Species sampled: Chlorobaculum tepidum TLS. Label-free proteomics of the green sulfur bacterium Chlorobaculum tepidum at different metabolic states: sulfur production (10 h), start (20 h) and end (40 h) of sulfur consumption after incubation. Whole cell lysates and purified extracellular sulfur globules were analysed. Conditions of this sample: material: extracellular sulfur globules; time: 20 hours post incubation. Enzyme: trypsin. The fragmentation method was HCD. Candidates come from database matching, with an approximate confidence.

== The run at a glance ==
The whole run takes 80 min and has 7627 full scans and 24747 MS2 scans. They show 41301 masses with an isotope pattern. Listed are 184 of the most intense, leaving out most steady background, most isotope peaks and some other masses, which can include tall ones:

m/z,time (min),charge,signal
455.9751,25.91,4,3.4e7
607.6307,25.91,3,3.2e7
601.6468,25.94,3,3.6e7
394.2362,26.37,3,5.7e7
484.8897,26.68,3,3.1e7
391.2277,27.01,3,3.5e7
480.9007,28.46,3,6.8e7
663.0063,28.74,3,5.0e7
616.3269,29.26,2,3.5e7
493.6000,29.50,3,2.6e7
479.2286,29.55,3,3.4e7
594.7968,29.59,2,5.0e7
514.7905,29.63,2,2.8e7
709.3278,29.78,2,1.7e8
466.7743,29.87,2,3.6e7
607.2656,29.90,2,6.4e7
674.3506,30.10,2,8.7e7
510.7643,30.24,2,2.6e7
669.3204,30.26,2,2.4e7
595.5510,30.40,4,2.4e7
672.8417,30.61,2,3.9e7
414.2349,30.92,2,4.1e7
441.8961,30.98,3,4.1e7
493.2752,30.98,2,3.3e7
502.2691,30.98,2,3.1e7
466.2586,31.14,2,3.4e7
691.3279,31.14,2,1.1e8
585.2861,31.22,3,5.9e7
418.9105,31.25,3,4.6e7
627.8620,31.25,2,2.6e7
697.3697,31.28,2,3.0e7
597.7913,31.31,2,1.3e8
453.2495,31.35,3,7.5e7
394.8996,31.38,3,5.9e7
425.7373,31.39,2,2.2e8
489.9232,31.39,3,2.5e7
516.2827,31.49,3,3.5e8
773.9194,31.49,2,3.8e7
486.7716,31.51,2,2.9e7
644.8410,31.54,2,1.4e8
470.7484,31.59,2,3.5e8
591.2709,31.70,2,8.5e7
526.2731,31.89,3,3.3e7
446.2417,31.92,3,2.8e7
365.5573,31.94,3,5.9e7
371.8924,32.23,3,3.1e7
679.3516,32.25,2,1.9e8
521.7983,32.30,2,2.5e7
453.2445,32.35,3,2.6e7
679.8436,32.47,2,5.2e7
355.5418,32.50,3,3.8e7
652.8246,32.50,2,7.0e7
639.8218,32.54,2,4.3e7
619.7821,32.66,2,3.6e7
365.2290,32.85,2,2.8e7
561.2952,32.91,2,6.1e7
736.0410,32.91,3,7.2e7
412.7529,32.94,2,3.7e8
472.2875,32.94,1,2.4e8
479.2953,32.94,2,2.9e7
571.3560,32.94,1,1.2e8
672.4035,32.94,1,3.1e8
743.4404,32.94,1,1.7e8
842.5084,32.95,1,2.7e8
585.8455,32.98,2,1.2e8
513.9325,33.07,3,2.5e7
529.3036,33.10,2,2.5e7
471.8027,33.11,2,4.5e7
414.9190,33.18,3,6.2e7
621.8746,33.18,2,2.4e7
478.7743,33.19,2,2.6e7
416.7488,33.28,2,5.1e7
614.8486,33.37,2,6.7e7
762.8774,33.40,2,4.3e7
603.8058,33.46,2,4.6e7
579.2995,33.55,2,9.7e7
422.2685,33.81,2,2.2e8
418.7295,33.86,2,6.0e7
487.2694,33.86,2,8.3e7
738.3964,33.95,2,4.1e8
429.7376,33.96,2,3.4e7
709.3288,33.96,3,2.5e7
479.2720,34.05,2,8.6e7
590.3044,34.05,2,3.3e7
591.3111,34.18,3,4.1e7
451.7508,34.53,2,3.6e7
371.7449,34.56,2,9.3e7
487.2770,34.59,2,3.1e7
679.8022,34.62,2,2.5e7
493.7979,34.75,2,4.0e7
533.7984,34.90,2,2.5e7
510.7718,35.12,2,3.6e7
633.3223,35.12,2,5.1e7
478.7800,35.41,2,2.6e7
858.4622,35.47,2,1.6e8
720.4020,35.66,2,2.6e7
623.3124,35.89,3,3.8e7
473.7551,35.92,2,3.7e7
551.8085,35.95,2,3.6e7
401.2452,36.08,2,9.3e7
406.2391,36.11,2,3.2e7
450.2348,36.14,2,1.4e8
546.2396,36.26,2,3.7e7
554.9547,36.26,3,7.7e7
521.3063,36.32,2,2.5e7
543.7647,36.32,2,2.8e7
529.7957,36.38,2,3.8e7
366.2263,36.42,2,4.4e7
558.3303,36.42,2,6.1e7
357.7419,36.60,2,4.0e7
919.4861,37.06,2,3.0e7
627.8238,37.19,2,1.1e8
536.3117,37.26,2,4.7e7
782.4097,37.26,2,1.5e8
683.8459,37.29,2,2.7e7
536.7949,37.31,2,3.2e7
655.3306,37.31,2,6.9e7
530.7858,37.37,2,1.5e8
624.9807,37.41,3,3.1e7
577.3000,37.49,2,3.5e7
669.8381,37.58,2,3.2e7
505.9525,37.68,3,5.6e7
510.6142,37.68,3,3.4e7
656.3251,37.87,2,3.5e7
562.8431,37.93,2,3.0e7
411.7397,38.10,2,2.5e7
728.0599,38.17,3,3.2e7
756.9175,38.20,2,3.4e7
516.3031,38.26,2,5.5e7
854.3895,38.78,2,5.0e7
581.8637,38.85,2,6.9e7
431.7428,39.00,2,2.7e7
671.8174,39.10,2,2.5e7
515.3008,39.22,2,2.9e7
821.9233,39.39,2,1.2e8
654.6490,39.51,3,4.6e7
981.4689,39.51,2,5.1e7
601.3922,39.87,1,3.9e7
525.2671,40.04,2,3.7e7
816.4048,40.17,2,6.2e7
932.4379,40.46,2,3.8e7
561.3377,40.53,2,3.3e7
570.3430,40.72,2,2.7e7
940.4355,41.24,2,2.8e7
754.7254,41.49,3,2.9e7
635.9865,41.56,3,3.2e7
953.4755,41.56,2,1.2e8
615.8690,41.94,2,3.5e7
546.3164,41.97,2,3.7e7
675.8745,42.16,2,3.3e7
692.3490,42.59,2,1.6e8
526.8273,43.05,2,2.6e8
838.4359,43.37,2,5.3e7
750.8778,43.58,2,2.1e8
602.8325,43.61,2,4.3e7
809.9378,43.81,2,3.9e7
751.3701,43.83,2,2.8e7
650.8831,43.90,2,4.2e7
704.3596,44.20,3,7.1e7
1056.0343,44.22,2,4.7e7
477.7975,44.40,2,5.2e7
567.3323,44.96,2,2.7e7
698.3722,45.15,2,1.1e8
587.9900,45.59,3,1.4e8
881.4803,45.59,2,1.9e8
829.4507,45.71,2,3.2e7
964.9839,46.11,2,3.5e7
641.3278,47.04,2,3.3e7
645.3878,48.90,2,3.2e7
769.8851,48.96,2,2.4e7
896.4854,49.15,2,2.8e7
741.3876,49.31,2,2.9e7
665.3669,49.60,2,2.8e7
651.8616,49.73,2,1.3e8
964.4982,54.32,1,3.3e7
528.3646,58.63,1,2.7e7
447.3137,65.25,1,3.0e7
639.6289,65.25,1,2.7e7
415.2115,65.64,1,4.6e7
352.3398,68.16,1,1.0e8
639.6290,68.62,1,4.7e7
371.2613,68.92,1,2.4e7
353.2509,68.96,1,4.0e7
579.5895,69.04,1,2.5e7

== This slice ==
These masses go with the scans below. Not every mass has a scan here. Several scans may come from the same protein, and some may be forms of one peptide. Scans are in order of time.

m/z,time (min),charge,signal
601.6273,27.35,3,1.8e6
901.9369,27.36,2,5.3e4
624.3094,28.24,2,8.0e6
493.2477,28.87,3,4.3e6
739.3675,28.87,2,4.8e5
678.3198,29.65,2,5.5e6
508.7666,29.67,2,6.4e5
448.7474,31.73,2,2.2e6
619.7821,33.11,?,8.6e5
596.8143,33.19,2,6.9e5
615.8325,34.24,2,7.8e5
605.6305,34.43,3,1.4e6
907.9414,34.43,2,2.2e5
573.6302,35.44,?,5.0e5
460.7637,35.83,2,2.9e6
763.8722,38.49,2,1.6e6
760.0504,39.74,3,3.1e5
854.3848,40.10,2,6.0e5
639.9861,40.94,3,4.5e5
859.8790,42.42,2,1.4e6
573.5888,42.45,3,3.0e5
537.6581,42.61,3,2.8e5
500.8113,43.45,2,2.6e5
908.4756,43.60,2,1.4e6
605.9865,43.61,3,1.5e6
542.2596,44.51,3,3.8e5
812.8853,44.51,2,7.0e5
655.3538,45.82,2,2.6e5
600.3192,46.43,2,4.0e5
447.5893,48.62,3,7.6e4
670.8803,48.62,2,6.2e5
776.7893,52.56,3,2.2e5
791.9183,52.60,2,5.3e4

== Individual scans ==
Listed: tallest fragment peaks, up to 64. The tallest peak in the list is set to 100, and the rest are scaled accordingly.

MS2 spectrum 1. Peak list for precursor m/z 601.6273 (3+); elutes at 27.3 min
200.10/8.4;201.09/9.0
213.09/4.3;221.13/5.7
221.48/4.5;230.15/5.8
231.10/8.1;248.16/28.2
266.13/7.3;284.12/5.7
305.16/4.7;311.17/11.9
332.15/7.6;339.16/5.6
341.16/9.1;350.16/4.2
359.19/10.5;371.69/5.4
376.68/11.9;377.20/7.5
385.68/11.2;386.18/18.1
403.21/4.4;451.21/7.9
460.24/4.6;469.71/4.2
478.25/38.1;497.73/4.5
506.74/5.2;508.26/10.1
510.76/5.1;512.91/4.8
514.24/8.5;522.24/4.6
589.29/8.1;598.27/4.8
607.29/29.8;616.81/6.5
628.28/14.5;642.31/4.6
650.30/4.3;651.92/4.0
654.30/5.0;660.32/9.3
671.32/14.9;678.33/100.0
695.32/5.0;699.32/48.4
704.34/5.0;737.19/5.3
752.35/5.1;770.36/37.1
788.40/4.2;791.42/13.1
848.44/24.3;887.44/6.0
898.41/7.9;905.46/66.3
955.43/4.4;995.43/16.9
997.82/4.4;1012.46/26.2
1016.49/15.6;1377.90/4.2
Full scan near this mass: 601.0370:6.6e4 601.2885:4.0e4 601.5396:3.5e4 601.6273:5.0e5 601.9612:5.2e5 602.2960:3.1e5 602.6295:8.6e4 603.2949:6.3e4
What each peak is: 200.10 (internal AQ); 201.09 (internal AE); 213.09 (internal ET-H2O); 221.13 (a2); 230.15 (y2-H2O); 231.10 (internal ET); 248.16 (y2); 266.13 (internal HQ); 332.15 (internal TET); 341.16 (b7-H2O++); 350.16 (b7++); 359.19 (y3-H2O); 376.68 (b8-H2O++); 377.20 (y3); 385.68 (b8++); 386.18 (b3); 460.24 (y4-H2O); 469.71 (b10-NH3++); 478.25 (y4); 497.73 (b11-H2O++); 506.74 (b11++); 508.26 (y10-H2O++); 514.24 (b4); 589.29 (y5-H2O); 607.29 (y5); 616.81 (y13++); 628.28 (b6); 660.32 (y6-H2O); 671.32 (a7); 678.33 (y6); 699.32 (b7); 752.35 (b8-H2O); 770.36 (b8); 791.42 (y7); 848.44 (y8); 887.44 (y9-H2O); 898.41 (b9); 905.46 (y9); 995.43 (b11-NH3); 1012.46 (b11); 1016.49 (y10-NH3)
Peptide candidates:
1. TFHQGGAAQGGIAETETK (firm, 99%)
Source protein: DNA-directed RNA polymerase subunit beta' (rpoC, Q8KG14)

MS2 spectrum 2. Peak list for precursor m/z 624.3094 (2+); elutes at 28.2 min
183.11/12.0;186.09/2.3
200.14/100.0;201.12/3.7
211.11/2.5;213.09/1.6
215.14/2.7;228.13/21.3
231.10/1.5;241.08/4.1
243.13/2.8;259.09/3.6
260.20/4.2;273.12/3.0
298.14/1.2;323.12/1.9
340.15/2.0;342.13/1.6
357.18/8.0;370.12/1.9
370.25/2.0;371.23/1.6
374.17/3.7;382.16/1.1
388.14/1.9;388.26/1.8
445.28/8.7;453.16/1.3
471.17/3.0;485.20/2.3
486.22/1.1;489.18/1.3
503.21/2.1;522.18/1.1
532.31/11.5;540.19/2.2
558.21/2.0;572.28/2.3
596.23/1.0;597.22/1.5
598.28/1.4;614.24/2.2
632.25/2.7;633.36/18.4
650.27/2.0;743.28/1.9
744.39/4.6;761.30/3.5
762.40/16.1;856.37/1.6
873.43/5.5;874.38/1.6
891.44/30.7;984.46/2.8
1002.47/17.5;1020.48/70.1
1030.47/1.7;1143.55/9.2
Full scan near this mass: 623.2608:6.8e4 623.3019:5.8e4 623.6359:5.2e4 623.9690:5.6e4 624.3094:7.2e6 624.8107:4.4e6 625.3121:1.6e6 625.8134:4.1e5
What each peak is: 186.09 (internal GQ); 200.14 (a2); 211.11 (b2-NH3); 213.09 (internal ET-H2O); 215.14 (internal IE-CO); 228.13 (b2); 231.10 (internal ET); 241.08 (internal EE-H2O); 243.13 (internal IE); 259.09 (internal EE); 260.20 (y2); 273.12 (internal SGQ); 340.15 (b3-NH3); 357.18 (b3); 370.12 (internal EEE-H2O); 370.25 (y3-H2O); 371.23 (y3-NH3); 374.17 (internal TSGQ); 388.14 (internal EEE); 388.26 (y3); 445.28 (y4); 486.22 (b4); 489.18 (internal EEET); 532.31 (y5); 633.36 (y6); 744.39 (y7-H2O); 762.40 (y7); 873.43 (y8-H2O); 891.44 (y8); 1002.47 (y9-H2O); 1020.48 (y9)
Peptide candidates:
1. NIEEETSGQIK (firm, 99%)
Source protein: DNA-directed RNA polymerase subunit beta' (rpoC, Q8KG14)

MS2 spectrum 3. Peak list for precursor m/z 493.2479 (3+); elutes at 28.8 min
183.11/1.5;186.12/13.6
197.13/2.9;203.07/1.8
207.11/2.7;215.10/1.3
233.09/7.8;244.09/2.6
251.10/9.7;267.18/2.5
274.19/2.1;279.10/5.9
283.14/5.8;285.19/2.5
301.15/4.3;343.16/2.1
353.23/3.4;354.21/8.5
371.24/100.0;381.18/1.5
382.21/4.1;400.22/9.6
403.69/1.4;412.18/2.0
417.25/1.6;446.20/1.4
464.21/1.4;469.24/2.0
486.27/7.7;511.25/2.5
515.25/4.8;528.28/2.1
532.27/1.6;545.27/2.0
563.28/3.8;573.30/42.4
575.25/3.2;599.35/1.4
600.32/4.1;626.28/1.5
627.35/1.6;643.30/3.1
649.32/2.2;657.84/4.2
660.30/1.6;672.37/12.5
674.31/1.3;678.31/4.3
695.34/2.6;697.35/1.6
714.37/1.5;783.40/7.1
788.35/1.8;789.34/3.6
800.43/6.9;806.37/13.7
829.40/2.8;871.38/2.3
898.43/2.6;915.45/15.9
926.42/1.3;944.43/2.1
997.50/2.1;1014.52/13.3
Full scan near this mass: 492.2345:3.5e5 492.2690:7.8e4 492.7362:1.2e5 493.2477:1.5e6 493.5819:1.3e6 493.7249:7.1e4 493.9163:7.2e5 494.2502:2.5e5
What each peak is: 186.12 (y3++); 197.13 (internal PV); 203.07 (internal SD); 215.10 (internal VD); 244.09 (internal DQ); 251.10 (a2); 274.19 (y2); 279.10 (b2); 285.19 (internal GKV); 301.15 (internal DGK); 343.16 (internal VDQ); 353.23 (y3-H2O); 354.21 (y3-NH3); 371.24 (y3); 400.22 (internal DGKV); 403.69 (b7++); 446.20 (b4-H2O); 464.21 (b4); 469.24 (y4-NH3); 486.27 (y4); 545.27 (b5-H2O); 563.28 (b5); 573.30 (y5); 600.32 (y11++); 643.30 (b12-H2O++); 649.32 (y12-NH3++); 657.84 (y12++); 660.30 (b6-H2O); 672.37 (y6); 678.31 (b6); 783.40 (y7-NH3); 788.35 (b7-H2O); 789.34 (b7-NH3); 800.43 (y7); 806.37 (b7); 898.43 (y8-NH3); 915.45 (y8); 997.50 (y9-NH3); 1014.52 (y9)
Peptide candidates:
1. YDGKVDQVSDPVR (firm, 99%)
Source protein: DNA-directed RNA polymerase subunit beta' (rpoC, Q8KG14)

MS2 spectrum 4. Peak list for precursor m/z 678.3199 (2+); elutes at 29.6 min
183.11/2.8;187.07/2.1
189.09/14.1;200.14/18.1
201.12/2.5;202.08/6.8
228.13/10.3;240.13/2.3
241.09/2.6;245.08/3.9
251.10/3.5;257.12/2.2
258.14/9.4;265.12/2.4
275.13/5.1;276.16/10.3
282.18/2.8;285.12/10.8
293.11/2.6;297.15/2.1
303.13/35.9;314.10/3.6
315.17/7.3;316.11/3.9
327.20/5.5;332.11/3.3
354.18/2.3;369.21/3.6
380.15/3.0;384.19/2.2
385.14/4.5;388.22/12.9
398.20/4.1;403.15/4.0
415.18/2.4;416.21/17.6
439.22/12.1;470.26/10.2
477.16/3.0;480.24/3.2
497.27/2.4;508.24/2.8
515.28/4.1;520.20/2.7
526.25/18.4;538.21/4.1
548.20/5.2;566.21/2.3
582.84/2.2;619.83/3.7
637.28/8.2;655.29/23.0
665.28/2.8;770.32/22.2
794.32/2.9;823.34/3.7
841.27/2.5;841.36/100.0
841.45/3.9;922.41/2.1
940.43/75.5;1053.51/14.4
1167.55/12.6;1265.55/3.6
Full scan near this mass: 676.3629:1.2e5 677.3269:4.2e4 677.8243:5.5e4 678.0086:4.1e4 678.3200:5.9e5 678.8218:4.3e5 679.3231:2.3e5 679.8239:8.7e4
What each peak is: 187.07 (internal AD); 189.09 (b2); 200.14 (internal NL-CO); 202.08 (internal SN); 228.13 (internal NL); 245.08 (internal DE); 251.10 (internal SY); 258.14 (y2-H2O); 265.12 (internal YE-CO); 275.13 (a3); 276.16 (y2); 285.12 (b3-H2O); 293.11 (internal YE); 297.15 (internal SNL-H2O); 303.13 (b3); 314.10 (internal DES-H2O); 315.17 (internal SNL); 316.11 (internal ADE); 327.20 (internal NLV); 332.11 (internal DES); 380.15 (internal ESY); 388.22 (a4); 398.20 (b4-H2O); 403.15 (internal ADES); 415.18 (internal VADE); 416.21 (b4); 439.22 (y3); 497.27 (b5-H2O); 508.24 (y4-H2O); 515.28 (b5); 526.25 (y4); 637.28 (y5-H2O); 655.29 (y5); 770.32 (y6); 823.34 (y7-H2O); 841.36 (y7); 922.41 (y8-H2O); 940.43 (y8); 1053.51 (y9); 1167.55 (y10)
Peptide candidates:
1. TSNLVADESYEK (firm, 99%)
Source protein: DNA-directed RNA polymerase subunit beta' (rpoC, Q8KG14)

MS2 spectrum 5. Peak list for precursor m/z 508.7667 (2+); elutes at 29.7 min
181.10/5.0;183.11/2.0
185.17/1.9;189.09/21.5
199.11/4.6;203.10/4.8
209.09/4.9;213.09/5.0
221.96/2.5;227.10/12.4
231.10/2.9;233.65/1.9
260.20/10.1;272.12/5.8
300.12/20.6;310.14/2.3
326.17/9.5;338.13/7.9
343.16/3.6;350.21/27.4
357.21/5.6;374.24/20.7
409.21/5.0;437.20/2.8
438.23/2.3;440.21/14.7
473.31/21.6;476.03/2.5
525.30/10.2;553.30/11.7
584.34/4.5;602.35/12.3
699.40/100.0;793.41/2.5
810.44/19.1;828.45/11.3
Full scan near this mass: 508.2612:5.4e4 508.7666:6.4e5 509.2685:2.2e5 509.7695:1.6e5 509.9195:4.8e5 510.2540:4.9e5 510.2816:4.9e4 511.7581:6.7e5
What each peak is: 189.09 (b2); 199.11 (internal EP-CO); 203.10 (internal TE-CO); 209.09 (internal EP-H2O); 213.09 (internal TE-H2O); 227.10 (internal EP); 231.10 (internal TE); 260.20 (y2); 300.12 (b3-H2O); 326.17 (internal PEV); 343.16 (internal EVN); 350.21 (y6++); 357.21 (y3-NH3); 374.24 (y3); 440.21 (internal PEVN); 473.31 (y4); 553.30 (internal PEVNL); 584.34 (y5-H2O); 602.35 (y5); 699.40 (y6); 810.44 (y7-H2O); 828.45 (y7)
Peptide candidates:
1. STEPEVNLK (firm, 99%)
Source protein: Phosphoribosylformylglycinamidine synthase subunit PurL (purL, Q8KD17)

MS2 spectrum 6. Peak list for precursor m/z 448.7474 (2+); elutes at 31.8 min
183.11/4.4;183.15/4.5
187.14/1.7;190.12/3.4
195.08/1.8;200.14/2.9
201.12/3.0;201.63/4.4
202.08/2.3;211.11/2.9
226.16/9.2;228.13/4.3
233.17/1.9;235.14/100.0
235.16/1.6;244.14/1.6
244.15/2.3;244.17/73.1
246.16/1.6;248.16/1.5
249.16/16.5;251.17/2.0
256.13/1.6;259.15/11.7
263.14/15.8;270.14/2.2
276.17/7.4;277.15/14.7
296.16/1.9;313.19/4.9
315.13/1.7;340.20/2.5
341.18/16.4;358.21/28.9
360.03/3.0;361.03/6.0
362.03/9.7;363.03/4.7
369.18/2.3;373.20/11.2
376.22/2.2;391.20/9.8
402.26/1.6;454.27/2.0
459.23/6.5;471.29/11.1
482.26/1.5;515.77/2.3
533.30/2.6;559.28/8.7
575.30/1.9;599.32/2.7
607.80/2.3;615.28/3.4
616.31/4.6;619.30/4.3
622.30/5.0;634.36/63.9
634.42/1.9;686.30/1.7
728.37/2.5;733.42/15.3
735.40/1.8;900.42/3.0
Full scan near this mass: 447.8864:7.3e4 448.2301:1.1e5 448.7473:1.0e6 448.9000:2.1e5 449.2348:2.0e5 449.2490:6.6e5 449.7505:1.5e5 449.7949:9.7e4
What each peak is: 200.14 (internal LN-CO); 226.16 (y2-H2O); 228.13 (internal LN); 235.14 (a2); 244.17 (y2); 249.16 (internal YL-CO); 263.14 (b2); 277.15 (internal YL); 340.20 (y3-H2O); 341.18 (y3-NH3); 358.21 (y3); 376.22 (internal VYL); 391.20 (internal YLN); 454.27 (y4-NH3); 471.29 (y4); 634.36 (y5); 733.42 (y6)
Peptide candidates:
1. YVYLNPK (firm, 99%)
Source protein: Phosphoribosylformylglycinamidine synthase subunit PurL (purL, Q8KD17)

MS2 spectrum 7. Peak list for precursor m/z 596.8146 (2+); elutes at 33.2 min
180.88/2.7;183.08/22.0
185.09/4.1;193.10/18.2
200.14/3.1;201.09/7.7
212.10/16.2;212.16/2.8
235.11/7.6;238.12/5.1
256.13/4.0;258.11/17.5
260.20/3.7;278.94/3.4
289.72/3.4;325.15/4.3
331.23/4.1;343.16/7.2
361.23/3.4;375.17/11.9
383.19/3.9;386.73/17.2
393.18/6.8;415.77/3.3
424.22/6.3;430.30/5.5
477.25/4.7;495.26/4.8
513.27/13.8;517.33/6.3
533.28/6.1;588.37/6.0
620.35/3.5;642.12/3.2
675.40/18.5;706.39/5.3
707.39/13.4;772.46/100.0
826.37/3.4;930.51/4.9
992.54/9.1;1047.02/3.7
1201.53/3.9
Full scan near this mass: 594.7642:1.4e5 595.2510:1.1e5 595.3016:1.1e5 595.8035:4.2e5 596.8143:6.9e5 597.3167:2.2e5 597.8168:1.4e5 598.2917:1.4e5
What each peak is: 183.08 (b2-H2O); 185.09 (internal PS); 201.09 (b2); 238.12 (internal PSA-H2O); 256.13 (internal PSA); 258.11 (b3); 260.20 (y2); 331.23 (y3); 343.16 (internal PSAS); 386.73 (y8++); 430.30 (y4); 513.27 (internal PSASVA); 517.33 (y5); 588.37 (y6); 675.40 (y7); 772.46 (y8); 992.54 (y10)
Peptide candidates:
1. EAGYPSASVALK (firm, 99%)
Source protein: CBS domain protein (CT2000, Q8KAZ8)

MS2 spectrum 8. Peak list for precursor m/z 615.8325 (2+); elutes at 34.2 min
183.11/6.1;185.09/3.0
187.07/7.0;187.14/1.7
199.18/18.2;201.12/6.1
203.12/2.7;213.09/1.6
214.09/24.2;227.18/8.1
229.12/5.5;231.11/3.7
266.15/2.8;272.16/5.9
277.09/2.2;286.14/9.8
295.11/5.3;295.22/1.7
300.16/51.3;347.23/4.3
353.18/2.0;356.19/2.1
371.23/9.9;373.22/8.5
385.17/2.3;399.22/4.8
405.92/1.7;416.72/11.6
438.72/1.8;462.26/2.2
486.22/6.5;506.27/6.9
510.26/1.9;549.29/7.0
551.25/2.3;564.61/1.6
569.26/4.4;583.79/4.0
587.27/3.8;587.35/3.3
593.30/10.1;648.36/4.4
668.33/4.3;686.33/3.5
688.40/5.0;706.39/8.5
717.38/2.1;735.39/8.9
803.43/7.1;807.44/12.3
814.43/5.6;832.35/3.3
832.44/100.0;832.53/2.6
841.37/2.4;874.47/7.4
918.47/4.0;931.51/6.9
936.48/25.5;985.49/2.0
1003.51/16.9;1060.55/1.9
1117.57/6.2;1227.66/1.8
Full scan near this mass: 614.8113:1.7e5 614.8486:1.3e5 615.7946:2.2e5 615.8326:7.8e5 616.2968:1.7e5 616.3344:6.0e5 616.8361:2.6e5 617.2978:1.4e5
What each peak is: 183.11 (internal TV-H2O); 185.09 (internal PS); 187.07 (internal GE); 201.12 (internal TV); 229.12 (internal EV); 272.16 (a3); 286.14 (internal GEV); 300.16 (b3); 347.23 (y3); 371.23 (a4); 399.22 (b4); 416.72 (y8++); 462.26 (y4); 486.22 (internal PSVSD); 549.29 (y5); 587.27 (internal PSVSDT); 648.36 (y6); 717.38 (y7-H2O); 735.39 (y7); 814.43 (y8-H2O); 832.44 (y8); 931.51 (y9); 1060.55 (y10); 1117.57 (y11)
Peptide candidates:
1. LGEVPSVSDTVK (firm, 99%)
Source protein: CBS domain protein (CT2000, Q8KAZ8)
Likely co-fragmented peptide: FM[+15.9949]ETLSPYAR (2+, m/z 615.79): 295.11 (b2); 506.27 (y4); 593.30 (y5); 706.39 (y6); 807.44 (y7); 936.48 (y8)

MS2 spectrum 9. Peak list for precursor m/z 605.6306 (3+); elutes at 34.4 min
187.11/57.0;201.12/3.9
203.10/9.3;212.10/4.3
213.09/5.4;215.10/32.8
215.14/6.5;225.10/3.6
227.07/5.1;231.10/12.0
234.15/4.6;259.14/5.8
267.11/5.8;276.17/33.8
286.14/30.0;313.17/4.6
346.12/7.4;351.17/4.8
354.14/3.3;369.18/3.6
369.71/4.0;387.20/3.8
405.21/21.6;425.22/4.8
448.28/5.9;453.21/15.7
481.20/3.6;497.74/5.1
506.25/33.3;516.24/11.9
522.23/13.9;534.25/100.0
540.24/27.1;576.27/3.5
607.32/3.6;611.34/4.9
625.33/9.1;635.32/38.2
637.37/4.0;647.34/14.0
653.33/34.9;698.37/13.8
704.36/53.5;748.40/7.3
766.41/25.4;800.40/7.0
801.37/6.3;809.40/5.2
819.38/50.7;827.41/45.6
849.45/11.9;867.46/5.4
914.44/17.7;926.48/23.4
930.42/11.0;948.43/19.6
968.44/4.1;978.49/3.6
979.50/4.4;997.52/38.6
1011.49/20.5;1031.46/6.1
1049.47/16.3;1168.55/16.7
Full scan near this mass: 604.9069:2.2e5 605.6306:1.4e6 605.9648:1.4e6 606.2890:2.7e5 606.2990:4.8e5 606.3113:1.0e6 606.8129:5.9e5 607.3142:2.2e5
What each peak is: 187.11 (b2); 201.12 (internal SI); 203.10 (internal TE-CO); 213.09 (internal TE-H2O); 215.14 (internal IT); 225.10 (internal HS); 231.10 (internal TE); 259.14 (y2-NH3); 267.11 (internal EH); 276.17 (y2); 286.14 (internal DGI); 346.12 (internal TED); 354.14 (internal EHS); 387.20 (y3-H2O); 405.21 (y3); 425.22 (a4); 453.21 (b4); 516.24 (y4-H2O); 522.23 (b5-H2O); 534.25 (y4); 540.24 (b5); 625.33 (a6); 635.32 (b6-H2O); 647.34 (y5); 653.33 (b6); 704.36 (y6); 748.40 (b7-H2O); 766.41 (b7); 801.37 (y7-H2O); 819.38 (y7); 849.45 (b8-H2O); 867.46 (b8); 930.42 (y8-H2O); 948.43 (y8); 978.49 (b9-H2O); 1031.46 (y9-H2O); 1049.47 (y9); 1168.55 (b11)
Peptide candidates:
1. SVEHSIITEDGIEETR (firm, 99%)
Source protein: DNA-directed RNA polymerase subunit beta' (rpoC, Q8KG14)

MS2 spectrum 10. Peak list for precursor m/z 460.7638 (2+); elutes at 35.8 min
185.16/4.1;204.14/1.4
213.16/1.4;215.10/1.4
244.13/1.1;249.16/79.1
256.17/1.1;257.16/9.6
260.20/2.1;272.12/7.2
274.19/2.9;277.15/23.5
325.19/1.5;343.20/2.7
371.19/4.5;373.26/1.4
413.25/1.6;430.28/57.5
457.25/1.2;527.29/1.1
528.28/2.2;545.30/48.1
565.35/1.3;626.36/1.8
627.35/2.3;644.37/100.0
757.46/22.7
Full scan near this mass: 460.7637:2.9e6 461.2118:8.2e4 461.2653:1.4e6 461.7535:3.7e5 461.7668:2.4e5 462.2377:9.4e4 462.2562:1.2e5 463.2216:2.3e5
What each peak is: 185.16 (internal LV-CO); 213.16 (internal LV); 215.10 (internal VD); 249.16 (a2); 256.17 (internal GVV); 257.16 (y2-NH3); 272.12 (internal VDG); 274.19 (y2); 277.15 (b2); 371.19 (internal VDGV); 373.26 (y3); 413.25 (y4-NH3); 430.28 (y4); 527.29 (y5-H2O); 528.28 (y5-NH3); 545.30 (y5); 626.36 (y6-H2O); 627.35 (y6-NH3); 644.37 (y6); 757.46 (y7)
Peptide candidates:
1. YLVDGVVR (firm, 99%)
Source protein: Phosphoribosylformylglycinamidine synthase subunit PurL (purL, Q8KD17)

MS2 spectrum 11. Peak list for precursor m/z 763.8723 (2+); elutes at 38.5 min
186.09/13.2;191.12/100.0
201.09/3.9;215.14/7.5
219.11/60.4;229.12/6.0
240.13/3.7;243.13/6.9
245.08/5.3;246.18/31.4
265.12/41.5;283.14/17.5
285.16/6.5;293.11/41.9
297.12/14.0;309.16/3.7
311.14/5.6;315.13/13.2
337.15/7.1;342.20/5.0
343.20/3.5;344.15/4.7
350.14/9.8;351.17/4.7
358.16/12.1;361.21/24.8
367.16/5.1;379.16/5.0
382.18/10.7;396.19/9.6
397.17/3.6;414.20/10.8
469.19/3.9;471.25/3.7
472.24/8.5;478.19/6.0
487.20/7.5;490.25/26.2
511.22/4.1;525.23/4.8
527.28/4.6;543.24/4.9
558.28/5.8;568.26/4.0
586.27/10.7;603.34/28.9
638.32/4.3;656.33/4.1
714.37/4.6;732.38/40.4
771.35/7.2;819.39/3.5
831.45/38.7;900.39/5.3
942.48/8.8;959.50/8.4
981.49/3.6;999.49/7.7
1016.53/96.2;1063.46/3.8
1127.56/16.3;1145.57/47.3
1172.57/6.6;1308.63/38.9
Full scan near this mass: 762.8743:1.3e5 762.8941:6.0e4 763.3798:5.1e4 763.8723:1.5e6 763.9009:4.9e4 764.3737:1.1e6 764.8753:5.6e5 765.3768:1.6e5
What each peak is: 186.09 (internal GQ); 191.12 (a2); 215.14 (internal EL-CO); 219.11 (b2); 229.12 (internal VE); 243.13 (internal EL); 245.08 (internal ED); 246.18 (y2); 265.12 (internal YE-CO); 283.14 (internal FY-CO); 285.16 (internal GQV); 293.11 (internal YE); 297.12 (internal EGQ-H2O); 311.14 (internal FY); 315.13 (internal EGQ); 342.20 (internal VEL); 343.20 (y3-H2O); 344.15 (internal EDV); 350.14 (internal YEG); 358.16 (internal LED); 361.21 (y3); 382.18 (b3); 414.20 (internal EGQV); 471.25 (y8-H2O++); 472.24 (y4-H2O); 478.19 (internal YEGQ); 487.20 (internal ELED); 490.25 (y4); 511.22 (b4); 603.34 (y5); 714.37 (y6-H2O); 732.38 (y6); 831.45 (y7); 942.48 (y8-NH3); 959.50 (y8); 999.49 (y9-NH3); 1016.53 (y9); 1127.56 (y10-H2O); 1145.57 (y10); 1308.63 (y11)
Peptide candidates:
1. AFYEGQVELEDVK (firm, 99%)
Source protein: DNA-directed RNA polymerase subunit beta' (rpoC, Q8KG14)

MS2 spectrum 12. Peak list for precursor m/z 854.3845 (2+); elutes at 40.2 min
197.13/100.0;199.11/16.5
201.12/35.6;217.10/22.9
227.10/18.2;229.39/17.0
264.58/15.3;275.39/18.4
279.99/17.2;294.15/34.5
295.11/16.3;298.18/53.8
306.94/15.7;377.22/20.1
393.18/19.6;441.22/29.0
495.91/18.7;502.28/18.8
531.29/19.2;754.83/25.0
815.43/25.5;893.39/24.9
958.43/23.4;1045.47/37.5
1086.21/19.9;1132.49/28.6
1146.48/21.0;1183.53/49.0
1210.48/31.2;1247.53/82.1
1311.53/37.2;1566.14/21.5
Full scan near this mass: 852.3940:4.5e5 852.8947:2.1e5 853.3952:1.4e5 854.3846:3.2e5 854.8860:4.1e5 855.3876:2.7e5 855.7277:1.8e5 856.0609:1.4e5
What each peak is: 201.12 (b2); 294.15 (y2); 298.18 (b3); 377.22 (y3-CH4SO); 441.22 (y3); 893.39 (y7); 1146.48 (y10-CH4SO); 1210.48 (y10); 1247.53 (y11-CH4SO); 1311.53 (y11)
Peptide candidates:
1. SLPVTSDDSFAM[+15.9949]FM[+15.9949]K (firm, 99%)
Source protein: Oxidoreductase, Gfo/Idh/MocA family (CT0373, Q8KFF4)

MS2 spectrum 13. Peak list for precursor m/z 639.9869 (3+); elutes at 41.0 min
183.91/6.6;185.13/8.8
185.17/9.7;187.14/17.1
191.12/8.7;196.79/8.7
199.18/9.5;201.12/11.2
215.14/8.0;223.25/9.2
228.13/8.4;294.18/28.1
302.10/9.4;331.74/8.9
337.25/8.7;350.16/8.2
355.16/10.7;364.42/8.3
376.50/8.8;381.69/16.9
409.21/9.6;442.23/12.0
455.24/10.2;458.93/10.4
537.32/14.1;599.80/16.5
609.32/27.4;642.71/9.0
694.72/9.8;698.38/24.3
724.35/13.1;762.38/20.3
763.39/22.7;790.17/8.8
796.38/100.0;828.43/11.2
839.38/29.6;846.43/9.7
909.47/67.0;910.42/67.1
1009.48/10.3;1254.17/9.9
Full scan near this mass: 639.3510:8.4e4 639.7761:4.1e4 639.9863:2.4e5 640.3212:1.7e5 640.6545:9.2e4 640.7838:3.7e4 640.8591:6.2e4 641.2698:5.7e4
What each peak is: 201.12 (internal SL); 294.18 (y2); 302.10 (internal ADD); 355.16 (internal PAAD); 409.21 (y3); 442.23 (b4); 455.24 (b9++); 609.32 (y5); 724.35 (y6); 796.38 (b8); 839.38 (y7); 909.47 (b9); 910.42 (y8); 1009.48 (y9)
Peptide candidates:
1. KPDTPAADLVADDSLDFK (firm, 99%)
Source protein: Phosphoribosylformylglycinamidine synthase subunit PurL (purL, Q8KD17)

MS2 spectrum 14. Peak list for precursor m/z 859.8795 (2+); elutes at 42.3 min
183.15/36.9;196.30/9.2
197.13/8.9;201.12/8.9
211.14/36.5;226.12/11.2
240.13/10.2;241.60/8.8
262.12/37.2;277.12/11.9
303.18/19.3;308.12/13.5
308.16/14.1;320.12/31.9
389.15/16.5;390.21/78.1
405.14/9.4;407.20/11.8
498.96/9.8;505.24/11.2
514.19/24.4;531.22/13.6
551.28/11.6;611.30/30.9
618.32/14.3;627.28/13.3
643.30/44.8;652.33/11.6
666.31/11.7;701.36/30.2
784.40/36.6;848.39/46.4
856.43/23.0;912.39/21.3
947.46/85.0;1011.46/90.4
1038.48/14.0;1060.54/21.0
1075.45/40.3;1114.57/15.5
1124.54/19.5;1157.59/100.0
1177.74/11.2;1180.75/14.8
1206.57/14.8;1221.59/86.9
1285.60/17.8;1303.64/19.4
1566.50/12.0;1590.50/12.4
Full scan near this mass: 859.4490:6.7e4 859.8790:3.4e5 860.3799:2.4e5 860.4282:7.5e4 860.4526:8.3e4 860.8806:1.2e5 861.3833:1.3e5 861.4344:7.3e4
What each peak is: 303.18 (y3); 320.12 (b3); 390.21 (y4); 505.24 (y5); 514.19 (b5-NH3); 531.22 (b5); 611.30 (y11-CH4SO++); 618.32 (y6); 627.28 (b6-NH3); 643.30 (y11++); 701.36 (y7-CH4SO); 848.39 (y8-CH4SO); 912.39 (y8); 1011.46 (y9-CH4SO); 1075.45 (y9); 1124.54 (y10-CH4SO); 1221.59 (y11-CH4SO); 1285.60 (y11)
Peptide candidates:
1. DGFNPLYM[+15.9949]M[+15.9949]LDSGAR (firm, 99%)
Source protein: DNA-directed RNA polymerase subunit beta' (rpoC, Q8KG14)

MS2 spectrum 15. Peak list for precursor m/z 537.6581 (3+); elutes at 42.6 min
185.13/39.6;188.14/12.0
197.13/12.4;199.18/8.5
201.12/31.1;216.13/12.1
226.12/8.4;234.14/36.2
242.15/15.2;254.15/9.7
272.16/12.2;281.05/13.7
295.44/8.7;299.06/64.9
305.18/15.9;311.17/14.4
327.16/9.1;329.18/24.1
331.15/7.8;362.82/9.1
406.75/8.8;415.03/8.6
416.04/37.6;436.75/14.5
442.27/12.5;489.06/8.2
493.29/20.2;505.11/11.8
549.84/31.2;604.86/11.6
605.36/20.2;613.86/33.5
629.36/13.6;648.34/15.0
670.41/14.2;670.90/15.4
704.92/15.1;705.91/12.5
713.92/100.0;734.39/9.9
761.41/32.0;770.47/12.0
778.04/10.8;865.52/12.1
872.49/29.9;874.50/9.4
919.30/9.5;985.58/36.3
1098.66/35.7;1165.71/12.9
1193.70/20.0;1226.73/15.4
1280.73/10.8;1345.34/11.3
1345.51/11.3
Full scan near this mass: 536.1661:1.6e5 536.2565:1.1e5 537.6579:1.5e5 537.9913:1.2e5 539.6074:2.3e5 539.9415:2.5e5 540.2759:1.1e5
What each peak is: 185.13 (b2); 201.12 (y4-NH3++); 216.13 (y2-H2O); 234.14 (y2); 242.15 (internal LQ); 254.15 (b3-H2O); 272.16 (b3); 305.18 (y3); 311.17 (internal SLQ-H2O); 329.18 (internal SLQ); 436.75 (y8++); 493.29 (y9++); 549.84 (y10++); 604.86 (y11-H2O++); 605.36 (y11-NH3++); 613.86 (y11++); 629.36 (y6); 670.41 (y12++); 670.90 (y12++ isotope); 704.92 (y13-H2O++); 713.92 (y13++); 770.47 (y14++); 872.49 (y8); 985.58 (y9); 1098.66 (y10); 1165.71 (a11); 1193.70 (b11); 1226.73 (y11)
Peptide candidates:
1. ALSLQLLSRPNIASK (firm, 99%)
Source protein: Phosphoribosylformylglycinamidine synthase subunit PurL (purL, Q8KD17)

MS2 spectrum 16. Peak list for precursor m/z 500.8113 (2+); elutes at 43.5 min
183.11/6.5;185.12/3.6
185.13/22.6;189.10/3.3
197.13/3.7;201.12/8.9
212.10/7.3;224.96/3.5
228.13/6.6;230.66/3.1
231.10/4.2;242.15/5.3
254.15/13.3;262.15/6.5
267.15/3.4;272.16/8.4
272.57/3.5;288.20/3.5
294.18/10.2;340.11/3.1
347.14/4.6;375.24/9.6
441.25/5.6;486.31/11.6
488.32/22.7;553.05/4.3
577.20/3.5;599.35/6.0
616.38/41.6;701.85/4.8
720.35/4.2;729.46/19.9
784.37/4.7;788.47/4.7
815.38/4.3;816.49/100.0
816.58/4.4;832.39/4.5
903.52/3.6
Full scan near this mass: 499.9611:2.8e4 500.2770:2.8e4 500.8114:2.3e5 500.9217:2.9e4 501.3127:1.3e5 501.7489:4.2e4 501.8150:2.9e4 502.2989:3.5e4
Relative to scan 15, this peptide measures about 610.34 Da lighter. Recurring here: scan 15's b2 and b3. Moved by the same mass: scan 15's y8 to 262.15 (y2 here), y9 to 375.24 (y3 here), y10 to 488.32 (y4 here), y11 to 616.38 (y5 here).
What each peak is: 183.11 (internal LS-H2O); 185.13 (b2); 201.12 (internal LS); 242.15 (internal LQ); 254.15 (b3-H2O); 262.15 (y2); 272.16 (b3); 375.24 (y3); 488.32 (y4); 599.35 (y5-NH3); 616.38 (y5); 729.46 (y6); 816.49 (y7)
Peptide candidates:
1. ALSLQLLSR (firm, 99%)
Source protein: Phosphoribosylformylglycinamidine synthase subunit PurL (purL, Q8KD17)

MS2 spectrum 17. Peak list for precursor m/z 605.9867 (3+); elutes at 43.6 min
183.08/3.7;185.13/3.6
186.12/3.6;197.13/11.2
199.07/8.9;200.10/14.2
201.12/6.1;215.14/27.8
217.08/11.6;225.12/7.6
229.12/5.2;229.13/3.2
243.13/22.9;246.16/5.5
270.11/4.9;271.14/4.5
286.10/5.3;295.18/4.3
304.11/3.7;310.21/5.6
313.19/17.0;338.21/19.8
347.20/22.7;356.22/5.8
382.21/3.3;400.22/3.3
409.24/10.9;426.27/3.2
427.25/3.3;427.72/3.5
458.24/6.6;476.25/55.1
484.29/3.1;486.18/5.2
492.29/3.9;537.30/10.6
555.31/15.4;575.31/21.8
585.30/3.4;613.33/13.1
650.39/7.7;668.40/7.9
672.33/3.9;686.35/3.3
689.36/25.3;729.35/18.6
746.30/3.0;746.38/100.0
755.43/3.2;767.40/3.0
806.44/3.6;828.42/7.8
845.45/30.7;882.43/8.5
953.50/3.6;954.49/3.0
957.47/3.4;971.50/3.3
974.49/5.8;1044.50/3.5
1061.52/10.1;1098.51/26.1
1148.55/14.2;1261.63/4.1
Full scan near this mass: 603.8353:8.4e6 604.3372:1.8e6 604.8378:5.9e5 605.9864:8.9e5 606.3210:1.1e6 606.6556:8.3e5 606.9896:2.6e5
What each peak is: 185.13 (internal IA); 199.07 (internal SE-H2O); 200.10 (internal AQ); 201.12 (internal LS); 215.14 (a2); 217.08 (internal SE); 225.12 (b2-H2O); 229.12 (internal EV); 229.13 (y2-NH3); 243.13 (b2); 246.16 (y2); 271.14 (internal VGN); 286.10 (internal SSE-H2O); 304.11 (internal SSE); 313.19 (internal IAQ); 338.21 (b3-H2O); 347.20 (y3); 356.22 (b3); 400.22 (internal AQLS); 409.24 (b4-H2O); 426.27 (internal LIAQ); 427.25 (b4); 458.24 (y4-H2O); 476.25 (y4); 537.30 (b5-H2O); 555.31 (b5); 575.31 (y5); 650.39 (b6-H2O); 668.40 (b6); 672.33 (y6-NH3); 686.35 (y13-H2O++); 689.36 (y6); 729.35 (y7-NH3); 746.38 (y7); 755.43 (b7); 828.42 (y8-NH3); 845.45 (y8); 953.50 (b9-H2O); 954.49 (b9-NH3); 957.47 (y9-NH3); 971.50 (b9); 974.49 (y9); 1044.50 (y10-NH3); 1061.52 (y10); 1148.55 (y11); 1261.63 (y12)
Peptide candidates:
1. ELIAQLSSEVGNVETAR (firm, 99%)
Source protein: DNA-directed RNA polymerase subunit beta' (rpoC, Q8KG14)

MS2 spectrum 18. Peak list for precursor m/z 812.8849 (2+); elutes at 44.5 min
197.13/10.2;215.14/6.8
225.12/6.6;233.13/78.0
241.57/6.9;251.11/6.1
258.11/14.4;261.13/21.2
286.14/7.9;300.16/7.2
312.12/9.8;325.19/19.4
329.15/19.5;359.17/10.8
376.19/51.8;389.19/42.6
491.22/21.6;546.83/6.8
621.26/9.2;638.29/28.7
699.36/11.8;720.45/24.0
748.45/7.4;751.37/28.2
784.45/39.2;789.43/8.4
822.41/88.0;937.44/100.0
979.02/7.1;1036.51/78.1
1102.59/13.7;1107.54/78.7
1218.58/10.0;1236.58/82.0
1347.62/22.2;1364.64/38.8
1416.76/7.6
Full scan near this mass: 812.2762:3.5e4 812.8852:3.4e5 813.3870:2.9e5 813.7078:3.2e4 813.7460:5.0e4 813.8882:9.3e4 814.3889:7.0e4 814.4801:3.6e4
What each peak is: 197.13 (b2-CH4SO); 233.13 (a2); 258.11 (internal QE); 261.13 (b2); 286.14 (internal AVD); 300.16 (internal EAV); 325.19 (b3-CH4SO); 329.15 (internal QEA); 359.17 (y3-NH3); 376.19 (y3); 389.19 (b3); 491.22 (y4); 621.26 (y5-NH3); 638.29 (y5); 751.37 (y6); 822.41 (y7); 937.44 (y8); 1036.51 (y9); 1107.54 (y10); 1218.58 (y11-H2O); 1236.58 (y11); 1347.62 (y12-NH3); 1364.64 (y12)
Peptide candidates:
1. M[+15.9949]LQEAVDALFDNSR (firm, 99%)
Source protein: DNA-directed RNA polymerase subunit beta' (rpoC, Q8KG14)

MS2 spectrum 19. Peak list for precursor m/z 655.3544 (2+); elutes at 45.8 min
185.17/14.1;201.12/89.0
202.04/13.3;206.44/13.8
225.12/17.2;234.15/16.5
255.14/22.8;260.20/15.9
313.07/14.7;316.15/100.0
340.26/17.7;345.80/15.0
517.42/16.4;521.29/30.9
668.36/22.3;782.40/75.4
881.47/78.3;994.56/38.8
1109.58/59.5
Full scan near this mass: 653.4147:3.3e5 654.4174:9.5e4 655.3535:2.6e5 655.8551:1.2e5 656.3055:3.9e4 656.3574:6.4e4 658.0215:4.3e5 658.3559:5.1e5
What each peak is: 201.12 (b2); 234.15 (y2); 316.15 (b3); 521.29 (y5); 668.36 (y6); 782.40 (y7); 881.47 (y8); 994.56 (y9); 1109.58 (y10)
Peptide candidates:
1. SLDLVNFSLSSK (firm, 99%)
Source protein: CBS domain protein (CT2000, Q8KAZ8)

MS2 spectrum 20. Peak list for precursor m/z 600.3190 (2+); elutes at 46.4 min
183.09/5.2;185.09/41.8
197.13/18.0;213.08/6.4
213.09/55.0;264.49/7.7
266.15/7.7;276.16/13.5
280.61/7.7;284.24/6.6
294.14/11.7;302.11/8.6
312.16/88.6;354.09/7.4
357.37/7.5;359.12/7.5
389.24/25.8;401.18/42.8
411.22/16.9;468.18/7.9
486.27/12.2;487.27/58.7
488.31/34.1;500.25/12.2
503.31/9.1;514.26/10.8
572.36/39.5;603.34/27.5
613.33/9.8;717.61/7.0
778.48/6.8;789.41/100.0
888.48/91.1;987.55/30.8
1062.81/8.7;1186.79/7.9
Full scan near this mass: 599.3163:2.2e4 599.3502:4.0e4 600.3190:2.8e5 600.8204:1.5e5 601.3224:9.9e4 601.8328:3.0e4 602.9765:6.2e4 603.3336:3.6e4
What each peak is: 185.09 (a2); 197.13 (internal PV); 213.09 (b2); 276.16 (y2); 294.14 (b3-H2O); 302.11 (internal WD); 312.16 (b3); 389.24 (y3); 401.18 (internal VWD); 411.22 (b4); 488.31 (y4); 500.25 (internal VVWD); 514.26 (internal WDVL); 603.34 (y5); 789.41 (y6); 888.48 (y7); 987.55 (y8)
Peptide candidates:
1. DPVVWDVLEK (firm, 99%)
Source protein: DNA-directed RNA polymerase subunit beta' (rpoC, Q8KG14)

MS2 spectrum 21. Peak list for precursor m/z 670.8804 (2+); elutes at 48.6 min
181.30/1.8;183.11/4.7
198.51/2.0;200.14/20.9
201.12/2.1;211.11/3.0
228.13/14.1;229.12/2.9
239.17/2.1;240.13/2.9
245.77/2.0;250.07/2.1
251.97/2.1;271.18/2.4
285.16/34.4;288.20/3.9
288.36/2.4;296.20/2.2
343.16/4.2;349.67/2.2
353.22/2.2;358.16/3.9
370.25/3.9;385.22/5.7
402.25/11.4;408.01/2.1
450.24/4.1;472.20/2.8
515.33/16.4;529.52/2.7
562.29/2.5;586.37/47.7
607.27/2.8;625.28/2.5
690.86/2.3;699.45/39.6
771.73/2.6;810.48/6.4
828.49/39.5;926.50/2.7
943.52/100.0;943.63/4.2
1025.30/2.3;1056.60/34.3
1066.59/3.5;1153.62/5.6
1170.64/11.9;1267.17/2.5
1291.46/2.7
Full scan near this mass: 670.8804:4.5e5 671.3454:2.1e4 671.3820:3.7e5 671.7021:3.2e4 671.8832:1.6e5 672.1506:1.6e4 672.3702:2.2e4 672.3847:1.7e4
What each peak is: 200.14 (internal LN-CO); 201.12 (internal LD-CO); 228.13 (internal LN); 229.12 (internal LD); 271.18 (y2-NH3); 285.16 (b3); 288.20 (y2); 343.16 (internal NLD); 358.16 (internal LDE); 385.22 (y3-NH3); 402.25 (y3); 472.20 (internal NLDE); 515.33 (y4); 586.37 (y5); 625.28 (b6-NH3); 699.45 (y6); 810.48 (y7-H2O); 828.49 (y7); 926.50 (y8-NH3); 943.52 (y8); 1056.60 (y9); 1153.62 (y10-NH3); 1170.64 (y10)
Peptide candidates:
1. GLNLDEIALNLR (firm, 99%)
Source protein: DNA-directed RNA polymerase subunit beta' (rpoC, Q8KG14)

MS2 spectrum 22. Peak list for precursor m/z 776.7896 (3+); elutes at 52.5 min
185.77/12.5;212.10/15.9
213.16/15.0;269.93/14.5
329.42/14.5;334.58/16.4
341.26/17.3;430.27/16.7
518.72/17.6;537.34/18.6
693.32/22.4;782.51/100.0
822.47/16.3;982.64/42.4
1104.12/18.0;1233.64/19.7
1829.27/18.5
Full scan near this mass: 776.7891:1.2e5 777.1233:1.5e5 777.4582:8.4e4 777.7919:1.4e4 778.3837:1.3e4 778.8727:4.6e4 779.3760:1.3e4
What each peak is: 213.16 (b2); 537.34 (internal PLINV); 782.51 (y7); 822.47 (b9); 982.64 (y9); 1233.64 (b14)
Peptide candidates:
1. IVISPGPGTPADAGISIPLINVVK (tentative, 60%)
Source protein: Para-aminobenzoate/anthranilate synthase glutamine amidotransferase (pabA, Q8KC61), if the peptide is right

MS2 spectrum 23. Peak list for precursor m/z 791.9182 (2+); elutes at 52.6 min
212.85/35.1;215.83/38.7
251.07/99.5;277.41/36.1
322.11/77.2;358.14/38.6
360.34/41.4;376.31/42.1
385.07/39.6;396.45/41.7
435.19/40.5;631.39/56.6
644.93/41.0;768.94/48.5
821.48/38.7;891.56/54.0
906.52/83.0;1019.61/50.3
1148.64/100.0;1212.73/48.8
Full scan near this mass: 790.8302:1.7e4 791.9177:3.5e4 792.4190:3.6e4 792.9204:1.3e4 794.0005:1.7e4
What each peak is: 251.07 (b2); 322.11 (b3); 435.19 (b4); 631.39 (y5); 906.52 (y7); 1019.61 (y8); 1148.64 (y9)
Peptide candidates:
1. SM[+31.9898]AIELFQPFVIR (good, 85%)
Source protein: DNA-directed RNA polymerase subunit beta' (rpoC, Q8KG14)

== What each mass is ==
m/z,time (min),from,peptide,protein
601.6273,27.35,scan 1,TFHQGGAAQGGIAETETK,rpoC
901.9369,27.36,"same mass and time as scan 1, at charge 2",TFHQGGAAQGGIAETETK,rpoC
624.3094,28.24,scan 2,NIEEETSGQIK,rpoC
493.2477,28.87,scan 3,YDGKVDQVSDPVR,rpoC
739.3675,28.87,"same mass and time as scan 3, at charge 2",YDGKVDQVSDPVR,rpoC
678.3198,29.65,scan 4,TSNLVADESYEK,rpoC
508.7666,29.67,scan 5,STEPEVNLK,purL
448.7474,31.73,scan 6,YVYLNPK,purL
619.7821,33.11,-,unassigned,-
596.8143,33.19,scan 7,EAGYPSASVALK,CBS domain protein (Q8KAZ8)
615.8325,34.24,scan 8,LGEVPSVSDTVK,CBS domain protein (Q8KAZ8)
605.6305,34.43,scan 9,SVEHSIITEDGIEETR,rpoC
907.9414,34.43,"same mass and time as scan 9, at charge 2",SVEHSIITEDGIEETR,rpoC
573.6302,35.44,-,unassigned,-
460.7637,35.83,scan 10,YLVDGVVR,purL
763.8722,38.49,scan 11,AFYEGQVELEDVK,rpoC
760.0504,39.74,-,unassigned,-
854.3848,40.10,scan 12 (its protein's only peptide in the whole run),SLPVTSDDSFAM[+15.9949]FM[+15.9949]K,"Oxidoreductase, Gfo/Idh/MocA family (Q8KFF4) (rests on one peptide)"
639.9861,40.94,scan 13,KPDTPAADLVADDSLDFK,purL
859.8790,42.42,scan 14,DGFNPLYM[+15.9949]M[+15.9949]LDSGAR,rpoC
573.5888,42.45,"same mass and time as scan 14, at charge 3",DGFNPLYM[+15.9949]M[+15.9949]LDSGAR,rpoC
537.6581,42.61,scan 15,ALSLQLLSRPNIASK,purL
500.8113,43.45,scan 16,ALSLQLLSR,purL
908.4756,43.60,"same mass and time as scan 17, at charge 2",ELIAQLSSEVGNVETAR,rpoC
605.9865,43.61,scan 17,ELIAQLSSEVGNVETAR,rpoC
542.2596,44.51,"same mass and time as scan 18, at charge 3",M[+15.9949]LQEAVDALFDNSR,rpoC
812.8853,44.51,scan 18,M[+15.9949]LQEAVDALFDNSR,rpoC
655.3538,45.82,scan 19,SLDLVNFSLSSK,CBS domain protein (Q8KAZ8)
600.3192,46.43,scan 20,DPVVWDVLEK,rpoC
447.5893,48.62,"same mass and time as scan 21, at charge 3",GLNLDEIALNLR,rpoC
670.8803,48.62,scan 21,GLNLDEIALNLR,rpoC
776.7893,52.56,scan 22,IVISPGPGTPADAGISIPLINVVK (uncertain),"pabA, if the peptide is right"
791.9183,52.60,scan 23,SM[+31.9898]AIELFQPFVIR,rpoC

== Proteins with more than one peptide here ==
- Scans 1, 2, 3, 4, 9, 11, 14, 17, 18, 20, 21 and 23: 12 peptides of DNA-directed RNA polymerase subunit beta' (rpoC, Q8KG14). These scans cover residues 202-213, 336-349, 410-422, 444-453, 591-603, 661-677, 747-758, 764-778, 879-889 and 990-1036 of its 1490 residues.
- Scans 5, 6, 10, 13, 15 and 16: 6 peptides of Phosphoribosylformylglycinamidine synthase subunit PurL (purL, Q8KD17). These scans cover residues 2-10, 144-151, 391-423 and 469-475 of its 759 residues.
- Scans 7, 8 and 19: 3 peptides of CBS domain protein (CT2000, Q8KAZ8). These scans cover residues 41-52, 266-277 and 402-413 of its 448 residues.